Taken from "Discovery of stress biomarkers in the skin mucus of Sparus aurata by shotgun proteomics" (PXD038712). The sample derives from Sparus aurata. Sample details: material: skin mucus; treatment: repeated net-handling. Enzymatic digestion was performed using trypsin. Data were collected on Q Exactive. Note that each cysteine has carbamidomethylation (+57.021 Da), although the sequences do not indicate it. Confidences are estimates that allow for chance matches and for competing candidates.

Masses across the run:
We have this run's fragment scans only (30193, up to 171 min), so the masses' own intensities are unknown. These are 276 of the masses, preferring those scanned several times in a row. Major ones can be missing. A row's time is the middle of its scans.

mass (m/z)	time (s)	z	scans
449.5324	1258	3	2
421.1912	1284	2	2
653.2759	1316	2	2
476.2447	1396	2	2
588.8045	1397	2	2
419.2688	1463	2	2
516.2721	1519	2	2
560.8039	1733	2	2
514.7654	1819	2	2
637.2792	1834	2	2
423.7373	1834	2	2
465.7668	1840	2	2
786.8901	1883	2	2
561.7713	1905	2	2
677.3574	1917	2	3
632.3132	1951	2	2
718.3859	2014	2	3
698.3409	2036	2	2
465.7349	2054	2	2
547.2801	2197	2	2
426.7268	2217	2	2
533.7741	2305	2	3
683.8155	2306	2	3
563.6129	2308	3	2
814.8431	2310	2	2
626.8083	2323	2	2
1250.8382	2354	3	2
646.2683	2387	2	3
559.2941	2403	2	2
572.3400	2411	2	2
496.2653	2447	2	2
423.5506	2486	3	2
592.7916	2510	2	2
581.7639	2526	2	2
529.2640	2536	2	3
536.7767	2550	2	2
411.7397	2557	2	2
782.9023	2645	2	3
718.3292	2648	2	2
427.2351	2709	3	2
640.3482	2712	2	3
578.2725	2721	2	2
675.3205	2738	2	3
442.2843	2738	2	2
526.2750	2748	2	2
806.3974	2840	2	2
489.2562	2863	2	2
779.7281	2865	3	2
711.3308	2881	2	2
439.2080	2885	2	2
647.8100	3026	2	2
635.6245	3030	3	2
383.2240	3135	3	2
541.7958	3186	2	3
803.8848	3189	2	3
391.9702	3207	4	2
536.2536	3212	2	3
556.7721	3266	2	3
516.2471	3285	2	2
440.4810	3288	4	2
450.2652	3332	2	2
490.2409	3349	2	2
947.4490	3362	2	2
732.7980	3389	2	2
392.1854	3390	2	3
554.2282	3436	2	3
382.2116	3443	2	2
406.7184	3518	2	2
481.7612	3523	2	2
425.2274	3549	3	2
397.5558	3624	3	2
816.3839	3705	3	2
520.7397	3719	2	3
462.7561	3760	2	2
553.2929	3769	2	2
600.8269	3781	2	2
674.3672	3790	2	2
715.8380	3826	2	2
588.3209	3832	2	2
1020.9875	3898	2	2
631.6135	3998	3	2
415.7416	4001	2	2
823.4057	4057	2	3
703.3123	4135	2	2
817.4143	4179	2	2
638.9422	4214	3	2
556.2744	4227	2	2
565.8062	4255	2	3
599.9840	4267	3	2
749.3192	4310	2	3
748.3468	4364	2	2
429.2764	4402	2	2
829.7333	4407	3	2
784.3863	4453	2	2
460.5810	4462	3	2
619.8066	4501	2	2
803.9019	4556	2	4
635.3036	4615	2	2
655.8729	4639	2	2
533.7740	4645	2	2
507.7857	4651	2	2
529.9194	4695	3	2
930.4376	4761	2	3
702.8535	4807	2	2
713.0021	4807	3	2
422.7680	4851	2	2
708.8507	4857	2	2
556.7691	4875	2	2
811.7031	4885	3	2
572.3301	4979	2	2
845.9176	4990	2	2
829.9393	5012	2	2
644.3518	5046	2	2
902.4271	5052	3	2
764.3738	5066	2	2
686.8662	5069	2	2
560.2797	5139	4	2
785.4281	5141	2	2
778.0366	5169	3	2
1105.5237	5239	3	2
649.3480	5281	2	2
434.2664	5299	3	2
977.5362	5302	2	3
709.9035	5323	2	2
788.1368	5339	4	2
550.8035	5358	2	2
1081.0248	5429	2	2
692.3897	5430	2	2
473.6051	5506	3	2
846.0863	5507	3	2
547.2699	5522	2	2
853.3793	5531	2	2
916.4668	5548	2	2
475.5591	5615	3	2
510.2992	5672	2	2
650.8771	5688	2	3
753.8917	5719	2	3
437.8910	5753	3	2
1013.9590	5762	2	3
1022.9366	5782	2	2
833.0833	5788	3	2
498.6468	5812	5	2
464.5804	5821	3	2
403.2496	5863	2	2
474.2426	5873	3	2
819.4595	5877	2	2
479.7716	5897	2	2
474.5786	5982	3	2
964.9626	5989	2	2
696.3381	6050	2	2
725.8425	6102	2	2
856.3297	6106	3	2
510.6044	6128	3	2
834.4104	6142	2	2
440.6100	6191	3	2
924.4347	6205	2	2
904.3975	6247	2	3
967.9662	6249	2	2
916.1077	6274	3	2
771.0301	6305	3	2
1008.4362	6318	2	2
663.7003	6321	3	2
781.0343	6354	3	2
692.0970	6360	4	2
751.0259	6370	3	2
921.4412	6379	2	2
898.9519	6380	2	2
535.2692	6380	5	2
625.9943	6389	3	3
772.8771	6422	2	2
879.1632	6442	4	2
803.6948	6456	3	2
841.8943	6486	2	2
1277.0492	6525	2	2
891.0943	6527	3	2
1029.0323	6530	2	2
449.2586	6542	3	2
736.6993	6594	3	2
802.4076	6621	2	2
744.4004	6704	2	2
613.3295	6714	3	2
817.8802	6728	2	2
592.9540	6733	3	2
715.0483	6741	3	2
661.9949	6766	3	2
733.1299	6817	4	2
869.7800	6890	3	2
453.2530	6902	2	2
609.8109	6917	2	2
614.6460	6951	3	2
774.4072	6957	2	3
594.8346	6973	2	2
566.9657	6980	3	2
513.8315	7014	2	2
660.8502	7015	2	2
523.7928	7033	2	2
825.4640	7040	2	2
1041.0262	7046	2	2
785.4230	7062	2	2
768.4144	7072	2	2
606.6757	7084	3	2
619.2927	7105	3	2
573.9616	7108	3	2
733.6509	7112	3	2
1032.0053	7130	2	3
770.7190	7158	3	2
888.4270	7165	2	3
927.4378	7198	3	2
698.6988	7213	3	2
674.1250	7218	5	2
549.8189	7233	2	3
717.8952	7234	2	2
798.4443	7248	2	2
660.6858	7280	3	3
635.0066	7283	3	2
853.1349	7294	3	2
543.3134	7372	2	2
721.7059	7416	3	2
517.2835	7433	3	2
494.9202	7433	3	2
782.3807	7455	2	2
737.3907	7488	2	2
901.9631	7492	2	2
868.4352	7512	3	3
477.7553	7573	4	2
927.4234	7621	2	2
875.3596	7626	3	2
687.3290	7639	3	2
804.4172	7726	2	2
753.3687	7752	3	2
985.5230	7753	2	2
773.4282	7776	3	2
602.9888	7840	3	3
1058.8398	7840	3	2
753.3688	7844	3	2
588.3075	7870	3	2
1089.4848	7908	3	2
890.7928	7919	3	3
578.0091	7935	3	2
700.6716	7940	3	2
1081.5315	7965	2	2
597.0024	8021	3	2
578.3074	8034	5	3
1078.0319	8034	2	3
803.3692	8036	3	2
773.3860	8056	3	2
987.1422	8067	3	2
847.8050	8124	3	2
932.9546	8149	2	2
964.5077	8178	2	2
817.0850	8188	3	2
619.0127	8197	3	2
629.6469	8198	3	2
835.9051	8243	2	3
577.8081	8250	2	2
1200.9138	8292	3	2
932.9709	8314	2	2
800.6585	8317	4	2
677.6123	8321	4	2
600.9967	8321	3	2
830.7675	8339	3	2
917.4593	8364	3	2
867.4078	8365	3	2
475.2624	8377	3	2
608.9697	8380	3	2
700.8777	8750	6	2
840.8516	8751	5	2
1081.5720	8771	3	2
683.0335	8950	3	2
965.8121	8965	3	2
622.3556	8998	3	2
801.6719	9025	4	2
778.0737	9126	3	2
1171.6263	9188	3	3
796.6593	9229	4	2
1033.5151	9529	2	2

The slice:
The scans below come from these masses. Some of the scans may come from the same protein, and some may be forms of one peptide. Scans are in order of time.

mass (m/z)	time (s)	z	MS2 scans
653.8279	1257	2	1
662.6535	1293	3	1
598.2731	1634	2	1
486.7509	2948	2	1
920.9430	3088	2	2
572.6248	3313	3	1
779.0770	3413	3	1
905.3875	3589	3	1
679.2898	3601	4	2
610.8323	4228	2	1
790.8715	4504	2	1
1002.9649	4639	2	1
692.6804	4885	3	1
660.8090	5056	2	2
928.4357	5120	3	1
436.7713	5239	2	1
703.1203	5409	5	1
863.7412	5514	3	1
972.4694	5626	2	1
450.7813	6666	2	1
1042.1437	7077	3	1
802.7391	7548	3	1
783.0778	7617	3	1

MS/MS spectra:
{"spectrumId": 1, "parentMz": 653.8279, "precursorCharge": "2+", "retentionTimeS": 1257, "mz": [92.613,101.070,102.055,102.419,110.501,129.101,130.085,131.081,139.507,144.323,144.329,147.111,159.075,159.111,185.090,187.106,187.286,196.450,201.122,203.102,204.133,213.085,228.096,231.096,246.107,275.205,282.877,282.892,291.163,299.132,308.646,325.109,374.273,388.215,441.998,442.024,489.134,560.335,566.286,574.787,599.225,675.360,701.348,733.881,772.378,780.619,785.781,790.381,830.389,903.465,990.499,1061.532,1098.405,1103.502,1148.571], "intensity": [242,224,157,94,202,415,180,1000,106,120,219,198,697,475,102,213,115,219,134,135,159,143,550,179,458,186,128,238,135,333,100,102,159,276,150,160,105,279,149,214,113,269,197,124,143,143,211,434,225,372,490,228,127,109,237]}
Explained peaks:
  147.111 y1 +K
  275.205 y2 +K
  374.273 y3 +V
  560.335 y5 +GE
  675.360 y6 +D
  790.381 y7 +D
  903.465 y8 +L
  990.499 y9 +S
  1061.532 y10 +A
  1148.571 y11 +S
  574.787 y11++
  159.075 b2 +SA
  246.107 b3 +S
  129.101 y1-H2O
  130.085 y1-NH3
  772.378 y7-H2O
  228.096 b3-H2O
  299.132 b4-H2O
  131.081 a2
  201.122 internal SL
  102.055 immonium E
Best hit: SASASLDDGEVKK (very high)

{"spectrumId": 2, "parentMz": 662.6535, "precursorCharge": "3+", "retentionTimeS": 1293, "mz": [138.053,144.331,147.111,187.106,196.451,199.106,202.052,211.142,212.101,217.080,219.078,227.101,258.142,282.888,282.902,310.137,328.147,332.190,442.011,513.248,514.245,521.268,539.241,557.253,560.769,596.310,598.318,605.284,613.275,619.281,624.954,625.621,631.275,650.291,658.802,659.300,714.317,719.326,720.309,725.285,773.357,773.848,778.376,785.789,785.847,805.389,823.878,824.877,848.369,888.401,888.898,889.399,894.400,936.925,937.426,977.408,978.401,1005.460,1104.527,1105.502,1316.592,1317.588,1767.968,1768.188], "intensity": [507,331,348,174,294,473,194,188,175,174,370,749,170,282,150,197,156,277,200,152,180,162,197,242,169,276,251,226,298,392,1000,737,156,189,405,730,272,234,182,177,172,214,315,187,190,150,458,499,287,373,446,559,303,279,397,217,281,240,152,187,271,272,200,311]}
Explained peaks:
  147.111 y1 +K
  332.190 y3 +GQ
  605.284 y6 +GSE
  719.326 y7 +N
  848.369 y8 +E
  977.408 y9 +E
  1105.502 y10 +K
  1316.592 y12 +PN
  658.802 y12++
  773.357 y14++ +TQ
  823.878 y15++ +T
  888.401 y16++ +E
  936.925 y17++ +P
  624.954 y17+++
  211.142 b2 +LP
  258.142 y2-NH3
  650.291 y12-NH3++
  714.317 y13-NH3++
  310.137 internal PET-H2O
  328.147 internal PET
  557.253 internal PETTQ
  888.898 y16++ iso1
  889.399 y16++ iso2
  937.426 y17++ iso1
  1317.588 y12 iso1
Best hit: LPETTQPNKEENGSEGQK (very high)

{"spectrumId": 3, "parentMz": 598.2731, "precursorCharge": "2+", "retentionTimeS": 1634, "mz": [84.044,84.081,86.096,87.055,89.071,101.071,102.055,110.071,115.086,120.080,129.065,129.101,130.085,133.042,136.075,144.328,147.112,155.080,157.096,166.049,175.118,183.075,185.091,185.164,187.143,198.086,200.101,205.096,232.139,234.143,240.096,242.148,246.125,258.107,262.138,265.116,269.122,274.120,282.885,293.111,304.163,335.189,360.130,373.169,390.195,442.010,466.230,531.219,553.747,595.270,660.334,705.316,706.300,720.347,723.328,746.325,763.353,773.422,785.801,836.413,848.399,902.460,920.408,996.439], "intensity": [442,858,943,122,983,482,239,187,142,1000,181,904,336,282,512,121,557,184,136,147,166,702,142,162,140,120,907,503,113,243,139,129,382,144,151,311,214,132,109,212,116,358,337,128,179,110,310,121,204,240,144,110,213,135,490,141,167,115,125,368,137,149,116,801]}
Explained peaks:
  147.112 y1 +K
  234.143 y2 +S
  335.189 y3 +T
  466.230 y4 +M
  595.270 y5 +E
  723.328 y6 +Q
  836.413 y7 +I
  996.439 y8 +C
  200.101 b2 +AQ
  360.130 b3 +C
  129.101 y1-H2O
  130.085 y1-NH3
  705.316 y6-H2O
  706.300 y6-NH3
  553.747 y9-H2O++
  183.075 b2-NH3
  531.219 internal CIQE
  84.044 immonium E-H2O
  84.081 immonium K-NH3
  86.096 immonium L/I
  101.071 immonium Q
  102.055 immonium E
  133.042 immonium C(cam)
Best hit: AQCIQEMTSK (very high)

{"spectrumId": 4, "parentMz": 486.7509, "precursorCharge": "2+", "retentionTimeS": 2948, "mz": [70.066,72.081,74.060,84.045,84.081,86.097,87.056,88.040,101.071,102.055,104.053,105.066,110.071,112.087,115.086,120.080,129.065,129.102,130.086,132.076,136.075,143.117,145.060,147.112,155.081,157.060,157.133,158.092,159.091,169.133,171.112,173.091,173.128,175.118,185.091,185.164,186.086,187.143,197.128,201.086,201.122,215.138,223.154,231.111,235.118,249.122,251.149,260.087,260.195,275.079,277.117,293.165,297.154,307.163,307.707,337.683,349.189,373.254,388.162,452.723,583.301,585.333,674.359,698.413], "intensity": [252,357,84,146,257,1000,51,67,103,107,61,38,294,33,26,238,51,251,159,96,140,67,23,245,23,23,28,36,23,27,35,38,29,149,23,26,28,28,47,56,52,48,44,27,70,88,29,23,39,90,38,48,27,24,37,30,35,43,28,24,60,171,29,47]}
Explained peaks:
  175.118 y1 +R
  373.254 y3 +VV
  585.333 y5 +PD
  698.413 y6 +L
  275.079 b2 +NC
  388.162 b3 +L
  158.092 y1-NH3
  87.056 a1
  70.066 immonium P
  72.081 immonium V
  86.097 immonium L/I
  88.040 immonium D
  112.087 immonium R-NH3
Best hit: NCLPDVVR (high)

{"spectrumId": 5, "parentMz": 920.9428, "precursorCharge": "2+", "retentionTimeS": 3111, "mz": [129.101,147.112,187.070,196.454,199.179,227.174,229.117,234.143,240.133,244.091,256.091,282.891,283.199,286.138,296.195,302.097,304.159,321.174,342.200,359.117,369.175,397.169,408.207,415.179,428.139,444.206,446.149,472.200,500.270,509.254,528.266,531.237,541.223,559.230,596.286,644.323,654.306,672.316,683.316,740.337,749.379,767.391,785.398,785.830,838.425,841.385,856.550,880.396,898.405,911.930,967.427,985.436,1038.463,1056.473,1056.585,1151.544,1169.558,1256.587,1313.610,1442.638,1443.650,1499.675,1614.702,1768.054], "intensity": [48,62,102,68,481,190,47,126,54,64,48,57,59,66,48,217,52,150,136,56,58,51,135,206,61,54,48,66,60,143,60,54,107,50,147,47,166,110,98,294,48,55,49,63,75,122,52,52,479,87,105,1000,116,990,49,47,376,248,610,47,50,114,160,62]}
Explained peaks:
  147.112 y1 +K
  234.143 y2 +S
  321.174 y3 +S
  408.207 y4 +S
  509.254 y5 +T
  596.286 y6 +S
  683.316 y7 +S
  740.337 y8 +G
  841.385 y9 +T
  898.405 y10 +G
  985.436 y11 +S
  1056.473 y12 +A
  1169.558 y13 +L
  1256.587 y14 +S
  1313.610 y15 +G
  1442.638 y16 +E
  1499.675 y17 +G
  1614.702 y18 +D
  227.174 b2 +LL
  342.200 b3 +D
  528.266 b5 +GE
  672.316 b7 +GS
  785.398 b8 +L
  129.101 y1-H2O
  880.396 y10-H2O
  967.427 y11-H2O
  1038.463 y12-H2O
  1151.544 y13-H2O
  654.306 b7-H2O
  767.391 b8-H2O
  838.425 b9-H2O
  199.179 a2
  500.270 a5
  644.323 a7
  911.930 p-H2O++
  187.070 internal GE
  229.117 internal LD
  244.091 internal GEG
  286.138 internal LDG
  302.097 internal DGE
  359.117 internal DGEG
  415.179 internal LDGE
  1443.650 y16 iso1
Best hit: LLDGEGSLASGTGSSTSSSK (very high)

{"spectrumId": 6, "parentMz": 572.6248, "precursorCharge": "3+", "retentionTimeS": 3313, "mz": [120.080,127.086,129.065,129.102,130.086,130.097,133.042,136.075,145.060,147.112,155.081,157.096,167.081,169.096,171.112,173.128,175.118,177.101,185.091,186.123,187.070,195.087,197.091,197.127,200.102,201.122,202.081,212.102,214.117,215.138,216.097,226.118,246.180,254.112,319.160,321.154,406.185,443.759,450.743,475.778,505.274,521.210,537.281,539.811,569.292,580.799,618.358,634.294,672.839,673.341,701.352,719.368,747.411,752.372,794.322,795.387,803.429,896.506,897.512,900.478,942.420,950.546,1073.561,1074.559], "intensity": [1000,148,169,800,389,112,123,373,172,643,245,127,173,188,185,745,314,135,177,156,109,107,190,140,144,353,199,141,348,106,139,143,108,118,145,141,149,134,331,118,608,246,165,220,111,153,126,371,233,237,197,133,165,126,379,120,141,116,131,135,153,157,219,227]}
Explained peaks:
  147.112 y1 +K
  505.274 y4 +PNF
  618.358 y5 +L
  1073.561 y9
  537.281 y9++
  580.799 y10++ +S
  672.839 y12++ +PS
  701.352 y13++ +G
  214.117 b2 +VN
  129.102 y1-H2O
  130.086 y1-NH3
  197.091 b2-NH3
  186.123 a2
  569.292 internal PDDKL
  120.080 immonium F
  673.341 y12++ iso1
  1074.559 y9 iso1
Best hit: VNTGPSSPDDKLPNFK (very high)

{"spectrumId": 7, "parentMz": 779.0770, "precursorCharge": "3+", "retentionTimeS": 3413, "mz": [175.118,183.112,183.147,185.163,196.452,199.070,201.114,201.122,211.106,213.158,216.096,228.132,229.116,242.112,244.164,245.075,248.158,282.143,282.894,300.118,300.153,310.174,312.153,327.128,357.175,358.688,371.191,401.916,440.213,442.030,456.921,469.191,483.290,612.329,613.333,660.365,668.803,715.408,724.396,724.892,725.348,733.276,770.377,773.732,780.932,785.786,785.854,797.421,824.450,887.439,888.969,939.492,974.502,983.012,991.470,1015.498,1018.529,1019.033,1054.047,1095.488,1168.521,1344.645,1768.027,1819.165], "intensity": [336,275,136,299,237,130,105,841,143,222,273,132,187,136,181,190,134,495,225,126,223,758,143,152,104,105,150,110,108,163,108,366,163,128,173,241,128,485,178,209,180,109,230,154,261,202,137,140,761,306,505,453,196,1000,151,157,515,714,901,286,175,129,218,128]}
Explained peaks:
  175.118 y1 +R
  660.365 y11++
  724.396 y12++ +Q
  780.932 y13++ +L
  824.450 y14++ +S
  888.969 y15++ +E
  939.492 y16++ +T
  983.012 y17++ +S
  1018.529 y18++ +A
  1054.047 y19++ +A
  229.116 b2 +EV
  300.153 b3 +A
  371.191 b4 +A
  974.502 y17-NH3++
  211.106 b2-H2O
  282.143 b3-H2O
  440.213 b5-H2O
  201.122 a2
  724.892 y12++ iso1
  1019.033 y18++ iso1
Best hit: EVAASTESLQTSKSEITEIRR (very high)

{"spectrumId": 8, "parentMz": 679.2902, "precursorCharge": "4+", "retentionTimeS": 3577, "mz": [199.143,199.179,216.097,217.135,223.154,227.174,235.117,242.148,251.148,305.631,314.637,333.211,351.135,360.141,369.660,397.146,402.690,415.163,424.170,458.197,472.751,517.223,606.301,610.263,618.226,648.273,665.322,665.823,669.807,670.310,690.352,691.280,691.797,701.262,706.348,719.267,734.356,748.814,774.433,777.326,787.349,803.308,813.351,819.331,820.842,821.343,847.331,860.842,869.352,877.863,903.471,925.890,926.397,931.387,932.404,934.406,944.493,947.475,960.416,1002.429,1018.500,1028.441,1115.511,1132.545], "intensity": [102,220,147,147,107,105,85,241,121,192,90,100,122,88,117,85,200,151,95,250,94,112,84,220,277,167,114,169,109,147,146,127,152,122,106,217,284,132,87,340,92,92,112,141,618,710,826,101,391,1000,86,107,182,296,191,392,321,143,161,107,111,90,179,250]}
Explained peaks:
  648.273 y5
  402.690 y6++ +R
  517.223 y8++ +ND
  610.263 y9++ +W
  691.797 y10++ +Y
  748.814 y11++ +N
  777.326 y12++ +G
  820.842 y13++ +S
  877.863 y14++ +N
  934.406 y15++ +I
  458.197 b4
  618.226 b5 +C
  719.267 b6 +T
  360.141 b6++
  847.331 b7 +Q
  424.170 b7++
  960.416 b8 +I
  787.349 y6-NH3
  869.352 y14-NH3++
  925.890 y15-NH3++
  701.262 b6-H2O
  351.135 b6-H2O++
  415.163 b7-H2O++
  691.280 a6
  819.331 a7
  242.148 internal QI
  821.343 y13++ iso1
  926.397 y15-NH3++ iso1
Best hit: GREDCTQINSGNYWNDRPCTDR (very high)

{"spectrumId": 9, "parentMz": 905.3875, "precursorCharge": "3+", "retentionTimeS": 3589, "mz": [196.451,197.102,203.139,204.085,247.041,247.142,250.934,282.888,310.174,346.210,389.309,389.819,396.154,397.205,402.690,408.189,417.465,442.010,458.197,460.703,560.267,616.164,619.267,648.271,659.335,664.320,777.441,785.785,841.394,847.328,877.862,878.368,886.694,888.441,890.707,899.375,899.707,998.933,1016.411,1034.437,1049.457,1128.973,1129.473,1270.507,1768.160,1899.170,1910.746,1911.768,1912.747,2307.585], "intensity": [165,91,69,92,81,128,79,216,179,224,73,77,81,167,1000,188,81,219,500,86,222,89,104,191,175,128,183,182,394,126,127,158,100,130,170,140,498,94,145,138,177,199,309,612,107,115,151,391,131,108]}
Same neutral mass as scan 8, at another charge and at about the same time. Shared peaks include scan 8's b4, b7, y5, y6++ and y14++.
Explained peaks:
  648.271 y5
  402.690 y6++ +R
  877.862 y14++
  1128.973 y18++
  458.197 b4
  847.328 b7 +CTQ
  1910.746 b16
  1270.507 b21++
  1016.411 y8-NH3
  197.102 b2-NH3
  899.375 p-H2O+++
  899.707 p-NH3+++
  878.368 y14++ iso1
  1129.473 y18++ iso1
Best hit: GREDCTQINSGNYWNDRPCTDR (high)

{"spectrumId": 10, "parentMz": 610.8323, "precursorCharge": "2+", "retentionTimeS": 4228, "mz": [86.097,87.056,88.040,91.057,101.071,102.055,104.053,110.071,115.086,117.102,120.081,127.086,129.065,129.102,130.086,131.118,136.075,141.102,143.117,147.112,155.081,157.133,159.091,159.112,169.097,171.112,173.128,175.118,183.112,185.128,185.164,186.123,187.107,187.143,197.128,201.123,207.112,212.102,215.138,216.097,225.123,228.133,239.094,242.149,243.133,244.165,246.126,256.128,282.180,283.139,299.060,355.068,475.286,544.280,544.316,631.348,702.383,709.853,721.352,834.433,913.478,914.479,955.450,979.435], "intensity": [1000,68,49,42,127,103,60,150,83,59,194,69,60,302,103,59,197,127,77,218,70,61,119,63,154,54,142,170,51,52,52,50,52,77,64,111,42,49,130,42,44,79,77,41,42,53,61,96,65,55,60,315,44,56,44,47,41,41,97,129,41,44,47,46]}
Explained peaks:
  147.112 y1 +K
  475.286 y4 +QSL
  721.352 y6 +MD
  834.433 y7 +I
  187.107 b2 +VS
  631.348 b6
  129.102 y1-H2O
  130.086 y1-NH3
  169.097 b2-H2O
  256.128 b3-H2O
  159.112 a2
  86.097 immonium L/I
  88.040 immonium D
  101.071 immonium Q
  104.053 immonium M
Best hit: VSSIIMDQSLK (very high)

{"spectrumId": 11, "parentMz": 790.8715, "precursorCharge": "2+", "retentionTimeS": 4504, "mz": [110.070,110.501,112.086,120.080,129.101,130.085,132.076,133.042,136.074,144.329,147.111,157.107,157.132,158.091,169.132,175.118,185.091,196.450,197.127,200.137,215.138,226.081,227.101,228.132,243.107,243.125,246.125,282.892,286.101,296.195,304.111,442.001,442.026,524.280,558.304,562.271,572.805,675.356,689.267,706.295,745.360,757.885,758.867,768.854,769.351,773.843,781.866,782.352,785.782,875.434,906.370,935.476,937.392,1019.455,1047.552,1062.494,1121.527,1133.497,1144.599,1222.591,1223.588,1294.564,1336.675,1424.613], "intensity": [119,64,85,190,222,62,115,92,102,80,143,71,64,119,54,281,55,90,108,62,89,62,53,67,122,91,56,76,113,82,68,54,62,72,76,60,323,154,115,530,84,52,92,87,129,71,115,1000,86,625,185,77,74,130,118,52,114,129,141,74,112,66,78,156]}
Explained peaks:
  175.118 y1 +R
  562.271 y4 +NCI
  675.356 y5 +L
  875.434 y7 +AE
  1424.613 y12
  706.295 b6
  906.370 b8 +AE
  1019.455 b9 +L
  1133.497 b10 +N
  157.107 y1-H2O
  158.091 y1-NH3
  689.267 b6-NH3
  781.866 p-H2O++
  782.352 p-NH3++
  200.137 internal LN-CO
  228.132 internal LN
  112.086 immonium R-NH3
  133.042 immonium C(cam)
Best hit: RMTMADAELNCIR (very high)

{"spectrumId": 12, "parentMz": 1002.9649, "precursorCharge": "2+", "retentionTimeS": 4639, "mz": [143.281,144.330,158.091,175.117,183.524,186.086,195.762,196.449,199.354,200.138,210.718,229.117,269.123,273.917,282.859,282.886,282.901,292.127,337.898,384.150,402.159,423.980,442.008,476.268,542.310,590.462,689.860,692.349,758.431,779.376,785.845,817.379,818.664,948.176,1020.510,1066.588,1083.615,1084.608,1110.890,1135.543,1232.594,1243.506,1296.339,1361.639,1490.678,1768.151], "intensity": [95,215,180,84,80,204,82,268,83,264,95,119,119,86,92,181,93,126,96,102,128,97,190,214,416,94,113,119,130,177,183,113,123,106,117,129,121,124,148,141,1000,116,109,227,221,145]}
Explained peaks:
  476.268 y4
  692.349 y6 +SE
  779.376 y7 +S
  1020.510 y9 +LQ
  1135.543 y10 +D
  1232.594 y11 +P
  1361.639 y12 +E
  1490.678 y13 +E
  186.086 b2 +NA
  402.159 b4 +TD
  269.123 b3-H2O
  384.150 b4-H2O
  158.091 a2
Best hit: NATDLEEPDLQSSESLEK (very high)

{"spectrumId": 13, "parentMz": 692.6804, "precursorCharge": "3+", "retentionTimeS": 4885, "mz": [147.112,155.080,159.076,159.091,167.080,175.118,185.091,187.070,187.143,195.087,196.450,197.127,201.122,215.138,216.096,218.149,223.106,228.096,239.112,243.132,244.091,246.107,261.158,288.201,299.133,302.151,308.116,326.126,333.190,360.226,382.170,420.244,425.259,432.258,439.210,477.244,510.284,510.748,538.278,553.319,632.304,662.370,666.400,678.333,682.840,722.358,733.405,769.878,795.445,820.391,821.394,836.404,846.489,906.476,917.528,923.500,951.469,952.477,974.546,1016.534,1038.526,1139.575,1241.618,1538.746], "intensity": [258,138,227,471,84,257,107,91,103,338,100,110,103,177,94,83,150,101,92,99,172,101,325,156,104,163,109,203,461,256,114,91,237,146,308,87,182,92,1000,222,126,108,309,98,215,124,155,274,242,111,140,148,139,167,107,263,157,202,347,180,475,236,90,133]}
Explained peaks:
  175.118 y1 +R
  288.201 y2 +I
  425.259 y3 +H
  553.319 y4 +Q
  666.400 y5 +L
  795.445 y6 +E
  923.500 y7 +Q
  1038.526 y8 +D
  1139.575 y9 +T
  1538.746 y13
  769.878 y13++
  195.087 b2 +HG
  326.126 b3 +M
  439.210 b4 +L
  538.278 b5 +V
  722.358 b7 +PS
  836.404 b8 +N
  906.476 y7-NH3
  308.116 b3-H2O
  510.748 b10-H2O++
  510.284 a5
  167.080 internal PS-H2O
  185.091 internal PS
  197.127 internal VP
  215.138 internal EL-CO
  216.096 internal NT
  243.132 internal EL
  244.091 internal DQ
  299.133 internal PSN
  302.151 internal GML
Best hit: HGMLVPSNTTDQELQHIR (very high)

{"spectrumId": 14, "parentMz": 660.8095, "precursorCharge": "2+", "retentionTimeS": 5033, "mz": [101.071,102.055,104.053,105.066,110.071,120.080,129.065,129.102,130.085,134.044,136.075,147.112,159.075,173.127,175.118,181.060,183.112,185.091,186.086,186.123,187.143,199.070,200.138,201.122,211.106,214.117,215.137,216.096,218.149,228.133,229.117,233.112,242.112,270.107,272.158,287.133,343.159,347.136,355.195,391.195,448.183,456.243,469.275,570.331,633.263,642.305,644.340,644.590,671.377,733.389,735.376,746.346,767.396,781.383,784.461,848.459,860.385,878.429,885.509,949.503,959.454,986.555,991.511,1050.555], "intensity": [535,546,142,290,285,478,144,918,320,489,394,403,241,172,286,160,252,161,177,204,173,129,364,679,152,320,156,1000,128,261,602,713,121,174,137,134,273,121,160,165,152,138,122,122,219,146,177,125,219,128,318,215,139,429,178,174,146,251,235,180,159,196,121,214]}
Explained peaks:
  134.044 y1 +D
  233.112 y2 +V
  216.096 b2 +SQ
  347.136 b3 +M
  448.183 b4 +T
  633.263 b6 +GQ
  746.346 b7 +I
  860.385 b8 +N
  959.454 b9 +V
  199.070 b2-NH3
  287.133 internal TGQ
  343.159 internal NVE
  456.243 internal INVE
  101.071 immonium Q
  102.055 immonium E
  104.053 immonium M
Best hit: SQMTGQINVEVD (very high)

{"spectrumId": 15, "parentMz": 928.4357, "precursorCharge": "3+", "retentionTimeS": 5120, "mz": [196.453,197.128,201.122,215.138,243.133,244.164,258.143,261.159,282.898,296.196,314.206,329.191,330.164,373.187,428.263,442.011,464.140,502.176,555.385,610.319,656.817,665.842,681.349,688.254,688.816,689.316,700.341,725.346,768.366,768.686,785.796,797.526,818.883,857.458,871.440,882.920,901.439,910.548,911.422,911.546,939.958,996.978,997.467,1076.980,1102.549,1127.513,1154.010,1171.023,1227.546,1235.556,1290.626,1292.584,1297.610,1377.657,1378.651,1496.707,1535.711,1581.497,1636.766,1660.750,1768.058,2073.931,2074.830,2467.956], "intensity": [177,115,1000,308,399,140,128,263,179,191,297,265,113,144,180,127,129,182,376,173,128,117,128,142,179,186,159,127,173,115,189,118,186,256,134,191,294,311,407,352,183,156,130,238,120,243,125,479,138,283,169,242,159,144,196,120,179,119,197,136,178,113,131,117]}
Explained peaks: nothing assigned
Best hit: unknown

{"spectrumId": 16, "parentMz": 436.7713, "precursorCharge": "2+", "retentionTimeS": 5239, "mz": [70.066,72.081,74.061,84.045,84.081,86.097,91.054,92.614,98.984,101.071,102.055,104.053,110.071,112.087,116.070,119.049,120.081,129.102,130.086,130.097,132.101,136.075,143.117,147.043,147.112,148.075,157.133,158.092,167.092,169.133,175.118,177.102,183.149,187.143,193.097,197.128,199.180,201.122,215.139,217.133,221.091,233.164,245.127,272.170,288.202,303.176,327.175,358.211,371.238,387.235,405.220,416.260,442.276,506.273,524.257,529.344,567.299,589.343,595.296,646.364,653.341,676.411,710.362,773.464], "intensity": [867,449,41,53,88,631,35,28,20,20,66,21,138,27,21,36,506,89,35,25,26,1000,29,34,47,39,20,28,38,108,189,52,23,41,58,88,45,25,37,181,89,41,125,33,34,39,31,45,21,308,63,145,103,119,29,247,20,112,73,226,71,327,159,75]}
Explained peaks:
  175.118 y1 +R
  303.176 y2 +Q
  416.260 y3 +L
  529.344 y4 +L
  676.411 y5 +F
  773.464 y6 +P
  387.235 y6++
  197.128 b2 +VP
  158.092 y1-NH3
  169.133 a2
  217.133 internal PF-CO
  245.127 internal PF
  358.211 internal PFL
  70.066 immonium P
  72.081 immonium V
  84.045 immonium Q-NH3
  86.097 immonium L/I
  101.071 immonium Q
  112.087 immonium R-NH3
  120.081 immonium F
Best hit: VPFLLQR (very high)

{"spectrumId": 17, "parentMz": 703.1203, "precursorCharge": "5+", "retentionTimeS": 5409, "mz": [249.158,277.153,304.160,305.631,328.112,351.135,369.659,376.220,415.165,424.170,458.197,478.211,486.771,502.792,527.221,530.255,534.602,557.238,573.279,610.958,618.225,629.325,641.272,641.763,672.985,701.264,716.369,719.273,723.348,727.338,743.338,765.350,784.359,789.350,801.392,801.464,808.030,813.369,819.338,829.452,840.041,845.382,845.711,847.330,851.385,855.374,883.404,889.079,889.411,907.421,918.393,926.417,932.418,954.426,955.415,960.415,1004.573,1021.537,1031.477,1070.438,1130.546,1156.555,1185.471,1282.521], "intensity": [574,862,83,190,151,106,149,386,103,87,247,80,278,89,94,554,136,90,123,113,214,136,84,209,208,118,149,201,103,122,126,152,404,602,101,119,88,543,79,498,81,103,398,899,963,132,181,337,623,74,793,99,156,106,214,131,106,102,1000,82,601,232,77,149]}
Against scan 9, the neutral mass is about 797.42 Da heavier. The peaks in common include scan 9's b4 and b7. Moved by the same mass, divided by the ion's charge: that scan's y6++ to 801.392 (y13++ here).
Explained peaks:
  486.771 y8++
  723.348 y12++
  801.392 y13++ +R
  534.602 y13+++
  610.958 y15+++ +ND
  672.985 y16+++ +W
  727.338 y17+++ +Y
  765.350 y18+++ +N
  784.359 y19+++ +G
  813.369 y20+++ +S
  851.385 y21+++ +N
  889.079 y22+++ +I
  458.197 b4
  618.225 b5 +C
  719.273 b6 +T
  847.330 b7 +Q
  424.170 b7++
  960.415 b8 +I
  907.421 y15-NH3++
  701.264 b6-H2O
  351.135 b6-H2O++
  415.165 b7-H2O++
  819.338 a7
  932.418 a8
  889.411 y22+++ iso1
Best hit: GREDCTQINSGNYWNDRPCTDRVPSVCVR (very high)

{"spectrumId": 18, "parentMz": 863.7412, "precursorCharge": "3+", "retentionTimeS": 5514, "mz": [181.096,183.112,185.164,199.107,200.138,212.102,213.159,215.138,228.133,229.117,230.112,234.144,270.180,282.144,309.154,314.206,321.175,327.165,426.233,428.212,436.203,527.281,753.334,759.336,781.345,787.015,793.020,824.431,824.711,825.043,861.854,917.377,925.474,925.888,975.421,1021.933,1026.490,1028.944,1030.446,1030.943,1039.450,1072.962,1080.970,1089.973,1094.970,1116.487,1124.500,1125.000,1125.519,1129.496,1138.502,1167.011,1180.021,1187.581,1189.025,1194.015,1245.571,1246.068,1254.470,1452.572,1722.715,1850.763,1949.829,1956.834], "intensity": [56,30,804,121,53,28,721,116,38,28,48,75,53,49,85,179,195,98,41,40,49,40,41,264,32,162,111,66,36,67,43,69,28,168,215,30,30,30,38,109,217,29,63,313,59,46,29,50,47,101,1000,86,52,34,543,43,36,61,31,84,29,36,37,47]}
Explained peaks: nothing assigned
Best hit: unknown

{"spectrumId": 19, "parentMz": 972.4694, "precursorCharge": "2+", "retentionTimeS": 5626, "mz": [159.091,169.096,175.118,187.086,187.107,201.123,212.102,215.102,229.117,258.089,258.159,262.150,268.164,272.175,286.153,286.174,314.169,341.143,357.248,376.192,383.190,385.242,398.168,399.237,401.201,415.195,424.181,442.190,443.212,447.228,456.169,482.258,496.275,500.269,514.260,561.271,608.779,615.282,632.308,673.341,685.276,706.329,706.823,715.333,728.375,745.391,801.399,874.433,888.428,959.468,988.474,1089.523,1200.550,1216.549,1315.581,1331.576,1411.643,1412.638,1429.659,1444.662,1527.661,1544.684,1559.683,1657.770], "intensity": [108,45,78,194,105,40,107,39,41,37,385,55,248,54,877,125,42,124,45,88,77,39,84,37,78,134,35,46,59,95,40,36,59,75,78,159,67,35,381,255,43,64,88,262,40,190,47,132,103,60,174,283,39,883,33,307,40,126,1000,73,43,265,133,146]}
Explained peaks:
  175.118 y1 +R
  673.341 y5
  801.399 y6 +Q
  888.428 y7 +S
  959.468 y8 +A
  1216.549 y10 +PC
  608.779 y10++
  1331.576 y11 +D
  1444.662 y12 +I
  1559.683 y13 +D
  187.107 b2 +VS
  286.174 b3 +V
  385.242 b4 +V
  500.269 b5 +D
  728.375 b7 +ID
  399.237 y3-NH3
  169.096 b2-H2O
  268.164 b3-H2O
  482.258 b5-H2O
  357.248 a4
  314.169 internal VVD
  401.201 internal SVVD
  443.212 internal VDID
Best hit: VSVVDIDPCASQPCQLR (very high)
Probable co-eluting peptide: VWLDPNETNEIANANSR, 2+, precursor 971.97. Ions: y2 262.150, b2 286.153, y3 376.192, y4 447.228, b4 514.260, y5 561.271, y6 632.308, y7 745.391, y8 874.433, y9 988.474, y10 1089.523, y13 1429.659, y14 1544.684, y15 1657.770

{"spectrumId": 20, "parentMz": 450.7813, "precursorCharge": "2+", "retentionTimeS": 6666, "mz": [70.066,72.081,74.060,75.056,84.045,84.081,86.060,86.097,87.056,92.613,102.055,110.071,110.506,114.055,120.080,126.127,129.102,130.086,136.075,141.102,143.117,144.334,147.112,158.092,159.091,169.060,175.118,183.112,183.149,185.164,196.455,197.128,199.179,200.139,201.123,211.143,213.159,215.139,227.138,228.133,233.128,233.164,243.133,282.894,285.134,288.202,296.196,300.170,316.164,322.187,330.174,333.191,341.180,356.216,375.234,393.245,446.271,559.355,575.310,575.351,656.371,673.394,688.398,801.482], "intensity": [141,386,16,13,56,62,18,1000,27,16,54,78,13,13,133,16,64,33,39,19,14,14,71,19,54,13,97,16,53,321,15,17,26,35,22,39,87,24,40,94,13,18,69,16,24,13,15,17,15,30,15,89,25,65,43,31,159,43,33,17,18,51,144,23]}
Explained peaks:
  147.112 y1 +K
  333.191 y2 +W
  446.271 y3 +L
  575.310 y4 +E
  688.398 y5 +L
  801.482 y6 +I
  213.159 b2 +VI
  129.102 y1-H2O
  130.086 y1-NH3
  316.164 y2-NH3
  185.164 a2
  215.139 internal LE-CO
  243.133 internal LE
  300.170 internal LW
  356.216 internal ILE
  72.081 immonium V
  84.045 immonium E-H2O
  84.081 immonium K-NH3
  86.097 immonium L/I
  102.055 immonium E
  159.091 immonium W
Best hit: VILELWK (very high)

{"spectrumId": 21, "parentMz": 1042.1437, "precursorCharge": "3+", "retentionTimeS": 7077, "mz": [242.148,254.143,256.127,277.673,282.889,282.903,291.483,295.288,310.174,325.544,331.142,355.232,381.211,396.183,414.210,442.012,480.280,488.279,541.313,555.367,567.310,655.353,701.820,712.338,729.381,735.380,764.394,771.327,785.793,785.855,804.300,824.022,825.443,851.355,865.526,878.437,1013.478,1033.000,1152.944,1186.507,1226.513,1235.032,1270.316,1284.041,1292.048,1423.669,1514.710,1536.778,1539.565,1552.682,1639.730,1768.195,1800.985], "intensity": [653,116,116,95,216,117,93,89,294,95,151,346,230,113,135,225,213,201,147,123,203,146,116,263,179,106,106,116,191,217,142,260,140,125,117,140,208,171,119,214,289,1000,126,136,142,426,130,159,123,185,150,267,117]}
Explained peaks: nothing assigned
Best hit: unidentified

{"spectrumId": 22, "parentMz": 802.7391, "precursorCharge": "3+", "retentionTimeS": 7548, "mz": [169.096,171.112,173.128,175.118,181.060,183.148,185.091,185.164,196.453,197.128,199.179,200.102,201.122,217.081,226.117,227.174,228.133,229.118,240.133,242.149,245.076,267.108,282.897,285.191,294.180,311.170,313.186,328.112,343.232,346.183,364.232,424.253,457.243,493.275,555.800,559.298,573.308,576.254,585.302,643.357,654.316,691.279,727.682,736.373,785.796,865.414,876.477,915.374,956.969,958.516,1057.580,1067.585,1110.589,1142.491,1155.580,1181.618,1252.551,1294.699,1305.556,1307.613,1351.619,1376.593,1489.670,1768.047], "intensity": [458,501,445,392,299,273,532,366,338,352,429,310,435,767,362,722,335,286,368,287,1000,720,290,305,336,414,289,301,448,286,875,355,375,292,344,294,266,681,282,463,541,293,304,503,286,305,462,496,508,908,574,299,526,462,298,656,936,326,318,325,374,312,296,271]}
Explained peaks:
  175.118 y1 +R
  576.254 y5
  691.279 y6 +D
  915.374 y8 +SH
  1142.491 y10 +NI
  1305.556 y11 +Y
  1376.593 y12 +A
  1489.670 y13 +L
  956.969 y18++
  227.174 b2 +LI
  364.232 b3 +H
  493.275 b4 +E
  200.102 y4-NH3++
  643.357 b6-H2O
  199.179 a2
  240.133 internal PAA
  311.170 internal PAAA
  424.253 internal PAAAL
Best hit: LIHEPAAALLAYNISHDCPSGR via the M+1 peak (very high)

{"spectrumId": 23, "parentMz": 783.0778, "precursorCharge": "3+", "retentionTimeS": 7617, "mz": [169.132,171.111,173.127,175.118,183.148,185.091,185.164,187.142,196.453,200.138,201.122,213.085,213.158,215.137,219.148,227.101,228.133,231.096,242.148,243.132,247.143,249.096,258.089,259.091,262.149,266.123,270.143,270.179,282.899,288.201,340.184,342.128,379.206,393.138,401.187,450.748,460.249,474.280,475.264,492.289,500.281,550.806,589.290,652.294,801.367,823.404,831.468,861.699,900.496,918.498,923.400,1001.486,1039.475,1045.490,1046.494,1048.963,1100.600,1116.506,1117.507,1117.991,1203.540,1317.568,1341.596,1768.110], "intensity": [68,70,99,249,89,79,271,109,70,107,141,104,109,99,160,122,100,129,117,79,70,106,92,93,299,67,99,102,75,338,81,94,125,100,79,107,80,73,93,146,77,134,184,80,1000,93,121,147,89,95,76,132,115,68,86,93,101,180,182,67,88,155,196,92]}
Explained peaks:
  175.118 y1 +R
  288.201 y2 +L
  460.249 y4 +GD
  589.290 y5 +E
  801.367 y7 +PD
  401.187 y7++
  1001.486 y9 +TV
  1116.506 y10 +D
  266.123 b2 +QH
  379.206 b3 +I
  492.289 b4 +I
  831.468 b7 +PLE
  918.498 b8 +S
  249.096 b2-NH3
  474.280 b4-H2O
  475.264 b4-NH3
  450.748 b8-H2O++
  500.281 b9-H2O++
  1100.600 b10-H2O
  550.806 b10-H2O++
  173.127 internal VT-CO
  185.091 internal PD-CO
  187.142 internal TI-CO
  201.122 internal VT
  213.085 internal PD
  215.137 internal TI
  243.132 internal LE
  340.184 internal PLE
  342.128 internal PDE
  1117.507 y10 iso1
Best hit: QHIIPLESVTIDTVPDEGDLR (very high)

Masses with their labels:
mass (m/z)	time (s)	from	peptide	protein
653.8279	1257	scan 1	SASASLDDGEVKK	VAPB
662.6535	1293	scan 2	LPETTQPNKEENGSEGQK	fam83hb
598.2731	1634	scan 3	AQCIQEMTSK	SEPTIN5
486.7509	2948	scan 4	NCLPDVVR	EIF6
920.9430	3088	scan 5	LLDGEGSLASGTGSSTSSSK	krt94 (or a close relative)
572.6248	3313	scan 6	VNTGPSSPDDKLPNFK	ARHGAP18
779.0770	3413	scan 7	EVAASTESLQTSKSEITEIRR	krt94 (or a close relative)
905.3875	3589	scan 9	GREDCTQINSGNYWNDRPCTDR	Galactose-specific lectin nattectin-like (A0A671U3V0)
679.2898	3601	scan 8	GREDCTQINSGNYWNDRPCTDR	Galactose-specific lectin nattectin-like (A0A671U3V0)
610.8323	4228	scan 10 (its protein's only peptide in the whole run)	VSSIIMDQSLK	MIF4GD (rests on one peptide)
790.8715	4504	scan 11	RMTMADAELNCIR	Galactose-specific lectin nattectin-like (A0A671U3V0)
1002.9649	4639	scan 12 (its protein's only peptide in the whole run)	NATDLEEPDLQSSESLEK	rif1 (rests on one peptide)
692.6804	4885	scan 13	HGMLVPSNTTDQELQHIR	EIF6
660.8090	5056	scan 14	SQMTGQINVEVD	krt94 (or a close relative)
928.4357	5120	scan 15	not assigned	-
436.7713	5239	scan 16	VPFLLQR	ARHGAP18
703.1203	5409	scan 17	GREDCTQINSGNYWNDRPCTDRVPSVCVR	Galactose-specific lectin nattectin-like (A0A671U3V0)
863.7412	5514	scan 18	not assigned	-
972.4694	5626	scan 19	VSVVDIDPCASQPCQLR	NPC2
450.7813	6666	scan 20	VILELWK	npm1a
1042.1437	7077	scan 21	not assigned	-
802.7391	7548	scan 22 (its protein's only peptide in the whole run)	LIHEPAAALLAYNISHDCPSGR via the M+1 peak	HSPA14 (rests on one peptide)
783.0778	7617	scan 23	QHIIPLESVTIDTVPDEGDLR	PLEKHF2

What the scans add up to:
- Scans 4 and 13: 2 peptides of Eukaryotic translation initiation factor 6 (EIF6, A0A671W2X3). These scans cover residues 68-93 of its 248 residues.
- Scans 5, 7 and 14: 3 peptides of Keratin 15 (krt94, A0A671TYG0). These scans cover residues 261-272, 315-335 and 417-436 of its 457 residues.
- Scans 6 and 16: 2 peptides of Rho GTPase activating protein 18 (ARHGAP18, A0A671Y623). These scans cover residues 316-331 and 408-414 of its 724 residues.
- Scans 8, 9, 11 and 17: 3 peptides of Galactose-specific lectin nattectin-like (LOC115584950, A0A671U3V0). These scans cover residues 51-63 and 130-158 of its 160 residues.